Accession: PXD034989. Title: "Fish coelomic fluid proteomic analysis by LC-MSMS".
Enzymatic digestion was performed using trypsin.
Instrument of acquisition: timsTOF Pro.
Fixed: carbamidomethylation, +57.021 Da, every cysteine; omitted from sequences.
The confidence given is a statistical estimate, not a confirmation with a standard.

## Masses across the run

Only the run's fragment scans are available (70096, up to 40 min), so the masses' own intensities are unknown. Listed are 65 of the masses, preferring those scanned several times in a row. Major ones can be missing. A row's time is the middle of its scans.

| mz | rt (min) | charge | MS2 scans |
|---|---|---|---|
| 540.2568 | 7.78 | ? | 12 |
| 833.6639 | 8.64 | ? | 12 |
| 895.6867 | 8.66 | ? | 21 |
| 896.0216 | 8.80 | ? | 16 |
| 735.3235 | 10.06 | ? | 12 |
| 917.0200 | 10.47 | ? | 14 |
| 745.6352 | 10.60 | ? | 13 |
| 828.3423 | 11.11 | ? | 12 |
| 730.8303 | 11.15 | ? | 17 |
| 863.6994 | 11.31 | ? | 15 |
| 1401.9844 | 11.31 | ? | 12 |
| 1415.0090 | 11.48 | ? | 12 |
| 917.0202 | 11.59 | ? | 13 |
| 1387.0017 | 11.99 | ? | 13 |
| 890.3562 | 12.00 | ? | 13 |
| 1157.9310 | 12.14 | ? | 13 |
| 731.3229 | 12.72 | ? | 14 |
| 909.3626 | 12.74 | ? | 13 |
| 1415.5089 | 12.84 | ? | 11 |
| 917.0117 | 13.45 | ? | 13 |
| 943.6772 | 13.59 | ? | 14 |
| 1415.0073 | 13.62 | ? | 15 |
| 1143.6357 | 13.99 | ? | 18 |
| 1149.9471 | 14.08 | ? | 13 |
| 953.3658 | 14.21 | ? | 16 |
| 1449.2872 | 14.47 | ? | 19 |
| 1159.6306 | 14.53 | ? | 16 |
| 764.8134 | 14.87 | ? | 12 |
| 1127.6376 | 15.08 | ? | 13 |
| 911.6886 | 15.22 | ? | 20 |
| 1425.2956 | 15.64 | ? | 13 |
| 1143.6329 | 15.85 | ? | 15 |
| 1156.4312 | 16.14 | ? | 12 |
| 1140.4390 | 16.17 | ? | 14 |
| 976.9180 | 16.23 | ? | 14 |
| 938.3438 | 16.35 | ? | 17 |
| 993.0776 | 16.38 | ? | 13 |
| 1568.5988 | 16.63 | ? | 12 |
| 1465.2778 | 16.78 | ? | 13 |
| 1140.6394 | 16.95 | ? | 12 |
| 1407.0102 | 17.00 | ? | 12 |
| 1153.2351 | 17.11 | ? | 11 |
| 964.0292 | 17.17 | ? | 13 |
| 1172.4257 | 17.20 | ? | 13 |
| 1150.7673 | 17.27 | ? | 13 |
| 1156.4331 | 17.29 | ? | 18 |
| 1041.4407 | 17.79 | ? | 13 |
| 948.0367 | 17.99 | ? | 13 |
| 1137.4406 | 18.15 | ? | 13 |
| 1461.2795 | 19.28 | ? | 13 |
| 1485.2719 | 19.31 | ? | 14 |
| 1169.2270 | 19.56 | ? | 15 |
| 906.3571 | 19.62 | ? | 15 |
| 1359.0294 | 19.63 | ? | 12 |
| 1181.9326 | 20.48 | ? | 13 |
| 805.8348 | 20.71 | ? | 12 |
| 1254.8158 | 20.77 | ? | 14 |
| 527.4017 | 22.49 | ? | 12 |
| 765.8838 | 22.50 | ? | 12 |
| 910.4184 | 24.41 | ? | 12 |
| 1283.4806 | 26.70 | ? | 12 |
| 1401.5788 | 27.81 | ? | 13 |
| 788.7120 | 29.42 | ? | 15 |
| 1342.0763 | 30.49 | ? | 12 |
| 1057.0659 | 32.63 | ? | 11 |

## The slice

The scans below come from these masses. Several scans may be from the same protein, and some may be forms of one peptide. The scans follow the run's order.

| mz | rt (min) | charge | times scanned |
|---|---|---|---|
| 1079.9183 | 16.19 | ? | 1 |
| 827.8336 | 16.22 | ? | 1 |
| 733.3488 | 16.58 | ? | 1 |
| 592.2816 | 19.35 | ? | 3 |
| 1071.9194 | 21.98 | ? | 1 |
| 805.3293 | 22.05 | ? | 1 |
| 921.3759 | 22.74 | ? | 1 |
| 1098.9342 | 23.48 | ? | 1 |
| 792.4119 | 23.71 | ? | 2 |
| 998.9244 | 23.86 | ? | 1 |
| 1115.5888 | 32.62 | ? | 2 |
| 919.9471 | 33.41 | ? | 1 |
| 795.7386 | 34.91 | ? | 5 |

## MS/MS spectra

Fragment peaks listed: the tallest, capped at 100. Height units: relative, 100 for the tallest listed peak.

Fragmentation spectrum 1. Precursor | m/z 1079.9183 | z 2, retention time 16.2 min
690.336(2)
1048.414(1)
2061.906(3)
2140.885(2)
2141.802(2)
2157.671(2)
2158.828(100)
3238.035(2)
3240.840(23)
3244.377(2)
Proposed sequence: GCVDENECETM[Oxidation]QGVCGAAR (60%)
Protein: Si:cabz01070274.1 (LOC110507061, A0A8C7RHU9, Oncorhynchus mykiss), if the peptide is right
Ions assigned:
  690.336 y7
  2158.828 precursor

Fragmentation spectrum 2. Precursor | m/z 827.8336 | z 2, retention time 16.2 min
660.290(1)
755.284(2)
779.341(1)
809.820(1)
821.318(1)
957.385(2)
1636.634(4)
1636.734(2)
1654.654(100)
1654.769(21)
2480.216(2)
Proposed sequence: DSTAGEHGEYCWSR (60%)
Protein: Uncharacterized protein (GSONMT00033285001, A0A060Z7F0, Oncorhynchus mykiss), if the peptide is right
Ions assigned:
  957.385 y7
  755.284 b8
  1654.654 precursor

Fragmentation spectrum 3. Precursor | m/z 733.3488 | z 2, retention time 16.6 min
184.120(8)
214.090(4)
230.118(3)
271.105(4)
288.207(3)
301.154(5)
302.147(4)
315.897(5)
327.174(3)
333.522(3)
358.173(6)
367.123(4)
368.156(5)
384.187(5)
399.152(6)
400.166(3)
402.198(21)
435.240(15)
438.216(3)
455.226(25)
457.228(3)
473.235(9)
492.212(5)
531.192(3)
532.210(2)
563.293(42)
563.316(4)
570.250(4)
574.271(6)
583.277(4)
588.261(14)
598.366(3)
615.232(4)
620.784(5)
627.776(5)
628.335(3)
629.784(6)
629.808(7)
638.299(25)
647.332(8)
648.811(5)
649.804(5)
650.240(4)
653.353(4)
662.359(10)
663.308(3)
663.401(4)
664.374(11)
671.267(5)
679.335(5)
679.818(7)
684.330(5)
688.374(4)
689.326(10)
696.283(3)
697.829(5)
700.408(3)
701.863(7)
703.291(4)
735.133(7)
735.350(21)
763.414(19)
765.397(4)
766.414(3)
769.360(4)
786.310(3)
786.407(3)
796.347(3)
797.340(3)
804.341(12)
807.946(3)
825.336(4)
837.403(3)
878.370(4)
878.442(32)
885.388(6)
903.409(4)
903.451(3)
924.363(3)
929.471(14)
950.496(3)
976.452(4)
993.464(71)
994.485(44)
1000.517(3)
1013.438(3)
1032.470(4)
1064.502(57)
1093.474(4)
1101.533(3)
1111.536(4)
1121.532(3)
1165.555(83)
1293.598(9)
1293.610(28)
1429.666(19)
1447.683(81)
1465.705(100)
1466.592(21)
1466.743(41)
Proposed sequence: ATQTADDTVQM[Oxidation]IR (99%)
Protein: Apolipoprotein A-IV-like (LOC106605691, A0A1S3RXT5, Salmo salar)
Ions assigned:
  288.207 y2
  435.240 y3
  563.293 y4
  662.359 y5
  763.414 y6
  878.442 y7
  993.464 y8
  1064.502 y9
  1165.555 y10
  583.277 y10 2+
  1293.610 y11
  697.829 y12 2+
  301.154 b3
  402.198 b4
  473.235 b5
  588.261 b6
  703.291 b7
  804.341 b8
  903.409 b9
  598.366 y5-CH4SO
  929.471 y8-CH4SO
  976.452 y8-NH3
  574.271 y10-H2O 2+
  638.299 y11-H2O 2+
  689.326 y12-NH3 2+
  384.187 b4-H2O
  455.226 b5-H2O
  570.250 b6-H2O
  885.388 b9-H2O
  1013.438 b10-H2O
  1465.705 precursor

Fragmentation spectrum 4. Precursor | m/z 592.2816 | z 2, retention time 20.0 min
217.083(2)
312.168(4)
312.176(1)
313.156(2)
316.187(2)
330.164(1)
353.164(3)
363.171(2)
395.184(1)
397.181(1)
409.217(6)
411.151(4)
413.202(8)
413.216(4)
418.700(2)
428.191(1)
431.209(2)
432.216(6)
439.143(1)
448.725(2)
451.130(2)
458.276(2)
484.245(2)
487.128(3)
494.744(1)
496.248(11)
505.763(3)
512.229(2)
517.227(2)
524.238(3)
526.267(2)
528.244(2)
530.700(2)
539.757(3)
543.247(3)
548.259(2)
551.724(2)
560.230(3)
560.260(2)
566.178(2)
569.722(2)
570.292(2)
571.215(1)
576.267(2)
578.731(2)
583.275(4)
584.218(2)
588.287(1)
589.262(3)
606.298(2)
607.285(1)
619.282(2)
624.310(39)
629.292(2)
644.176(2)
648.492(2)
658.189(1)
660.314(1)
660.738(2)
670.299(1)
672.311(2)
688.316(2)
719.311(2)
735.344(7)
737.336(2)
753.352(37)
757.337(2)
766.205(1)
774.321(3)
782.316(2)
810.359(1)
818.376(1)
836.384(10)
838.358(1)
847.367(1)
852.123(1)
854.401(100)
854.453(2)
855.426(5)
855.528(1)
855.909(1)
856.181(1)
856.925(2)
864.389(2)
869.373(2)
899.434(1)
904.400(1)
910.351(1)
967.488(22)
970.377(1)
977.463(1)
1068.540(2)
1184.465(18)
Proposed sequence: DTITEQSFSR (99%)
Protein: Sex hormone-binding globulin (shbg, Q2WFI5, Oncorhynchus mykiss)
Ions assigned:
  409.217 y3
  496.248 y4
  624.310 y5
  753.352 y6
  854.401 y7
  967.488 y8
  484.245 y8 2+
  1068.540 y9
  217.083 b2
  330.164 b3
  431.209 b4
  560.260 b5
  688.316 b6
  606.298 y5-H2O
  607.285 y5-NH3
  735.344 y6-H2O
  836.384 y7-H2O
  418.700 y7-H2O 2+
  526.267 y9-NH3 2+
  413.202 b4-H2O
  670.299 b6-H2O
  757.337 b7-H2O
  904.400 b8-H2O
  583.275 precursor-H2O 2+
  316.187 internal-TIT

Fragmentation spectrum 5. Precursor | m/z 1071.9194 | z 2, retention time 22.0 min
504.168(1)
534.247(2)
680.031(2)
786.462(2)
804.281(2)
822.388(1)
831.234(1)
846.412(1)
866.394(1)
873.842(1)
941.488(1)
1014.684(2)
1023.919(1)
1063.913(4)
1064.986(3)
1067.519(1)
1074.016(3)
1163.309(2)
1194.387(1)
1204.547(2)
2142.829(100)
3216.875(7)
Proposed sequence: GCVDENECETMQGVCGAAR (60%)
Protein: Si:cabz01070274.1 (LOC110507061, A0A8C7RHU9, Oncorhynchus mykiss), if the peptide is right
Ions assigned:
  534.247 y5
  804.281 b7
  1194.387 b10
  2142.829 precursor

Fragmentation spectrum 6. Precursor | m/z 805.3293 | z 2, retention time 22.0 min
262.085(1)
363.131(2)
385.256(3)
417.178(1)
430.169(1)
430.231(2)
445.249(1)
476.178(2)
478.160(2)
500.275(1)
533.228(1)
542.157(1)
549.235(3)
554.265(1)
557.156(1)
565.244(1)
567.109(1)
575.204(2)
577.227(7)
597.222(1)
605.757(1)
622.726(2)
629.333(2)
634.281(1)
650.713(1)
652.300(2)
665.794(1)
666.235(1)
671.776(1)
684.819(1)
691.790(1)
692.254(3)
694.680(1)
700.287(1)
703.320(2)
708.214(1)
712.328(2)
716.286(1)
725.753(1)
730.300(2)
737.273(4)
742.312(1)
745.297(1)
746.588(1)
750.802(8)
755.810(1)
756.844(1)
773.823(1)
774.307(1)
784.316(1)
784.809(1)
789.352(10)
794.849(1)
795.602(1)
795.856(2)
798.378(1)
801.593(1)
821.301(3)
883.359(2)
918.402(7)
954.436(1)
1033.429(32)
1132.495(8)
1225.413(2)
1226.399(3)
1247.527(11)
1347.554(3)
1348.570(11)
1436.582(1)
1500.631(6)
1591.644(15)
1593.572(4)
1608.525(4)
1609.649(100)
Proposed sequence: TCTDVDECEDPLR (99%)
Protein: Si:cabz01070274.1 (LOC110507061, A0A8C7RHU9, Oncorhynchus mykiss)
Ions assigned:
  385.256 y3
  500.275 y4
  629.333 y5
  789.352 y6
  918.402 y7
  1033.429 y8
  1132.495 y9
  1247.527 y10
  1348.570 y11
  262.085 b2
  363.131 b3
  478.160 b4
  577.227 b5
  692.254 b6
  821.301 b7
  1225.413 b10
  665.794 y11-H2O 2+
  549.235 a5
  1609.649 precursor
  476.178 internal-CTDV

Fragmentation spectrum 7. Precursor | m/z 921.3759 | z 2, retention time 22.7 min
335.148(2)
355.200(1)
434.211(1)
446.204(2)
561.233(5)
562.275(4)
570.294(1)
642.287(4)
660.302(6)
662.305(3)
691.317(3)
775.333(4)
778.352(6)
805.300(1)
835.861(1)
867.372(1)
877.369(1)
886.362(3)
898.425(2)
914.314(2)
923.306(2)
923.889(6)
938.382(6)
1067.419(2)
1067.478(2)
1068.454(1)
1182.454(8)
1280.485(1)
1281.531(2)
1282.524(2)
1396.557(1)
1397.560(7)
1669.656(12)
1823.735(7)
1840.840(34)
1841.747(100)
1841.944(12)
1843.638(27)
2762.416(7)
Proposed sequence: TACLDVDECSEGAVCR (99%)
Protein: Si:cabz01070274.1 (LOC110507061, A0A8C7RHU9, Oncorhynchus mykiss)
Ions assigned:
  335.148 y2
  434.211 y3
  562.275 y5
  691.317 y6
  778.352 y7
  938.382 y8
  1067.419 y9
  1182.454 y10
  1281.531 y11
  1396.557 y12
  1669.656 y14
  446.204 b4
  561.233 b5
  660.302 b6
  775.333 b7
  1280.485 b11
  642.287 b6-H2O
  886.362 b8-H2O
  1841.747 precursor
  1282.524 y11 isotope

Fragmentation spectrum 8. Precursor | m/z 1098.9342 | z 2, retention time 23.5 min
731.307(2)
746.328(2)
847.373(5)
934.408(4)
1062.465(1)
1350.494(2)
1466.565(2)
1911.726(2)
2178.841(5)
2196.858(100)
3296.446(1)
Proposed sequence: DGLCADVDECQSPDTCGAAR (90%)
Protein: Si:cabz01070274.1 (LOC110507061, A0A8C7RHU9, Oncorhynchus mykiss)
Ions assigned:
  847.373 y8
  934.408 y9
  1062.465 y10
  1466.565 y13
  1911.726 y17
  731.307 b7
  1350.494 b12
  2196.858 precursor

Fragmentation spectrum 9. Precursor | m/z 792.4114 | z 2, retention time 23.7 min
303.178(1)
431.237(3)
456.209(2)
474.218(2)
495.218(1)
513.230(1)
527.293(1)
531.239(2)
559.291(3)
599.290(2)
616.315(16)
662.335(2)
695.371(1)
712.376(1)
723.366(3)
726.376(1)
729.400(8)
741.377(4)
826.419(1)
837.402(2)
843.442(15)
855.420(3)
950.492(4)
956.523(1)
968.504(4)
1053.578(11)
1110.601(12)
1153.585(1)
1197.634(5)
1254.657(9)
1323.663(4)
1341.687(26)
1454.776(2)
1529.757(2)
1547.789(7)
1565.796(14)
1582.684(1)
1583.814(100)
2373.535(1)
Proposed sequence: EISGSGPINLGQQQR (99%)
Protein: Sex hormone-binding globulin (shbg, Q2WFI5, Oncorhynchus mykiss)
Ions assigned:
  303.178 y2
  431.237 y3
  559.291 y4
  616.315 y5
  729.400 y6
  843.442 y7
  956.523 y8
  1053.578 y9
  527.293 y9 2+
  1110.601 y10
  1197.634 y11
  1254.657 y12
  1341.687 y13
  1454.776 y14
  474.218 b5
  531.239 b6
  741.377 b8
  855.420 b9
  968.504 b10
  1153.585 b12
  599.290 y5-NH3
  712.376 y6-NH3
  826.419 y7-NH3
  662.335 y13-H2O 2+
  456.209 b5-H2O
  513.230 b6-H2O
  723.366 b8-H2O
  837.402 b9-H2O
  950.492 b10-H2O
  1583.814 precursor

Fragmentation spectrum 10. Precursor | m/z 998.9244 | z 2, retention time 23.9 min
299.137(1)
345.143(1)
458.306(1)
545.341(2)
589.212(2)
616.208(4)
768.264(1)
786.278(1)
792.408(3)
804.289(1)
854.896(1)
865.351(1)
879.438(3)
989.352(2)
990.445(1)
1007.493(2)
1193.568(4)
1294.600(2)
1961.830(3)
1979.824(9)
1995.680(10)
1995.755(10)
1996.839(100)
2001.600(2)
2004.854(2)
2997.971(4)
Proposed sequence: ECYYSTGEQSSCSVLAR (90%)
Protein: Si:cabz01070274.1 (LOC110507061, A0A8C7RHU9, Oncorhynchus mykiss)
Ions assigned:
  458.306 y4
  545.341 y5
  792.408 y7
  879.438 y8
  1007.493 y9
  1193.568 y11
  1294.600 y12
  616.208 b4
  804.289 b6
  786.278 b6-H2O
  1996.839 precursor

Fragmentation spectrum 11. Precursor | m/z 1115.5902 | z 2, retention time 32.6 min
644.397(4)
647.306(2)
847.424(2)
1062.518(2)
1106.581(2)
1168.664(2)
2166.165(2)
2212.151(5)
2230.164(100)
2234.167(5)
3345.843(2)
Proposed sequence: M[Oxidation]EGTVLSLNTPGQELPTVTVK (60%)
Protein: Sex hormone-binding globulin (shbg, Q2WFI5, Oncorhynchus mykiss), if the peptide is right
Ions assigned:
  644.397 y6
  1168.664 y11
  647.306 b6
  847.424 b8
  1062.518 b10
  1106.581 precursor-H2O 2+
  2230.164 precursor

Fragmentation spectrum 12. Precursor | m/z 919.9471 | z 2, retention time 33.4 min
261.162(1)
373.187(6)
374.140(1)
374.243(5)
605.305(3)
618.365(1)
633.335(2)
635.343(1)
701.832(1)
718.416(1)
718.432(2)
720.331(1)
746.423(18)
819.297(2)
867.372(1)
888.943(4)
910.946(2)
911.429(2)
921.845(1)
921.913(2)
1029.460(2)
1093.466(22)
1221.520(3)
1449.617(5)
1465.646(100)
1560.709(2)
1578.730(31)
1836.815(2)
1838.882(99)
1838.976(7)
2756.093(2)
Proposed sequence: LFLPFQPEM[Oxidation]DGCIQK (99%)
Protein: Sex hormone-binding globulin (shbg, Q2WFI5, Oncorhynchus mykiss)
Ions assigned:
  605.305 y5
  720.331 y6
  867.372 y7
  1093.466 y9
  1221.520 y10
  1465.646 y12
  1578.730 y13
  261.162 b2
  374.243 b3
  618.365 b5
  746.423 b6
  1029.460 y9-CH4SO
  1560.709 y13-H2O
  718.432 a6
  910.946 precursor-H2O 2+
  911.429 precursor-NH3 2+
  1838.882 precursor
  373.187 internal-PFQ
  374.140 internal-PEM[Oxidation]

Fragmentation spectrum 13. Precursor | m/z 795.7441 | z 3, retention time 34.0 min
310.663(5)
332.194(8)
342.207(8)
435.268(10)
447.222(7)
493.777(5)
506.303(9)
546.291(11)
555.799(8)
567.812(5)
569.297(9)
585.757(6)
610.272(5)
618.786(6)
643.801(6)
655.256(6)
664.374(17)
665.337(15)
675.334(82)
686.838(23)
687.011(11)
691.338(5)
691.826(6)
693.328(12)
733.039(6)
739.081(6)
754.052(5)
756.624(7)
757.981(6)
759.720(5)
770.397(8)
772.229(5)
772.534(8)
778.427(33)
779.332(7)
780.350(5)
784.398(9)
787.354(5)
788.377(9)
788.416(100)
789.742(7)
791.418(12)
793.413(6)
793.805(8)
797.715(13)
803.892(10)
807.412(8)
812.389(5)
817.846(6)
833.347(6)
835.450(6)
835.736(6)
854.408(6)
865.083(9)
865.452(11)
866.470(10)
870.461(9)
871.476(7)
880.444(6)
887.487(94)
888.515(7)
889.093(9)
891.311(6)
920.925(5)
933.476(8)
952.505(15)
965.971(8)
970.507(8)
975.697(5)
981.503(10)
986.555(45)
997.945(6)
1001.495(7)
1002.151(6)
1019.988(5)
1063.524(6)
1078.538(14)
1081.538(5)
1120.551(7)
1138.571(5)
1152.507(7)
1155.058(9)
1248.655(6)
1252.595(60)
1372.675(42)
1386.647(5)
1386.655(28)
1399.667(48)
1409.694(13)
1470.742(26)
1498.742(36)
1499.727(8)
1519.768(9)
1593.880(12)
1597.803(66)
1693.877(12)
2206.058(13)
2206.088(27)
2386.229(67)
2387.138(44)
Proposed sequence: WHLVEISSQGDFVVLEVDGQK (99%)
Protein: Sex hormone-binding globulin (shbg, Q2WFI5, Oncorhynchus mykiss)
Ions assigned:
  332.194 y3
  447.222 y4
  546.291 y5
  675.334 y6
  788.416 y7
  887.487 y8
  986.555 y9
  493.777 y9 2+
  1248.655 y11
  665.337 b5
  778.427 b6
  865.452 b7
  952.505 b8
  569.297 b10 2+
  1252.595 b11
  1399.667 b12
  1498.742 b13
  1597.803 b14
  770.397 y7-H2O
  870.461 y8-NH3
  1063.524 b9-NH3
  1120.551 b10-NH3
  691.338 b12-H2O 2+
  691.826 b12-NH3 2+
  1693.877 b15-NH3
  1470.742 a13
  789.742 precursor-H2O 3+

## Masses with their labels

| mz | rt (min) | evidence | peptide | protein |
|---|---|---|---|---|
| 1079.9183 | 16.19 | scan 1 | GCVDENECETM[Oxidation]QGVCGAAR (uncertain) | Si:cabz01070274.1 (A0A8C7RHU9), if the peptide is right |
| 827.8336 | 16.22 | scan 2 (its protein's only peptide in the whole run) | DSTAGEHGEYCWSR (uncertain) | Uncharacterized protein (A0A060Z7F0), if the peptide is right (rests on one peptide) |
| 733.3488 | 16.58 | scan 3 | ATQTADDTVQM[Oxidation]IR | Apolipoprotein A-IV-like (A0A1S3RXT5) |
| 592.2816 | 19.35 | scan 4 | DTITEQSFSR | shbg |
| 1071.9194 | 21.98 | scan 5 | GCVDENECETMQGVCGAAR (uncertain) | Si:cabz01070274.1 (A0A8C7RHU9), if the peptide is right |
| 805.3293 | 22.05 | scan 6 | TCTDVDECEDPLR | Si:cabz01070274.1 (A0A8C7RHU9) |
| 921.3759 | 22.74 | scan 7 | TACLDVDECSEGAVCR | Si:cabz01070274.1 (A0A8C7RHU9) |
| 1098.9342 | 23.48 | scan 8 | DGLCADVDECQSPDTCGAAR | Si:cabz01070274.1 (A0A8C7RHU9) |
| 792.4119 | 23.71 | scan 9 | EISGSGPINLGQQQR | shbg |
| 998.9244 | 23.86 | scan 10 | ECYYSTGEQSSCSVLAR | Si:cabz01070274.1 (A0A8C7RHU9) |
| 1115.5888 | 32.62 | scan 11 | M[Oxidation]EGTVLSLNTPGQELPTVTVK (uncertain) | shbg, if the peptide is right |
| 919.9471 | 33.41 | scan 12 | LFLPFQPEM[Oxidation]DGCIQK | shbg |
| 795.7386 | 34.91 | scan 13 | WHLVEISSQGDFVVLEVDGQK | shbg |

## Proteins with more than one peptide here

- Scans 4, 9, 12 and 13: 4 peptides of Sex hormone-binding globulin (shbg, Q2WFI5, Oncorhynchus mykiss). These scans cover residues 35-49, 128-148, 181-195 and 296-305 of its 397 residues. Scan 11 may belong here too.
- Scans 6, 7, 8 and 10: 4 peptides of Si:cabz01070274.1 (LOC110507061, A0A8C7RHU9, Oncorhynchus mykiss). These scans cover residues 1022-1034, 1300-1319, 1428-1443 and 1604-1620 of its 2106 residues. Scans 1 and 5 may belong here too.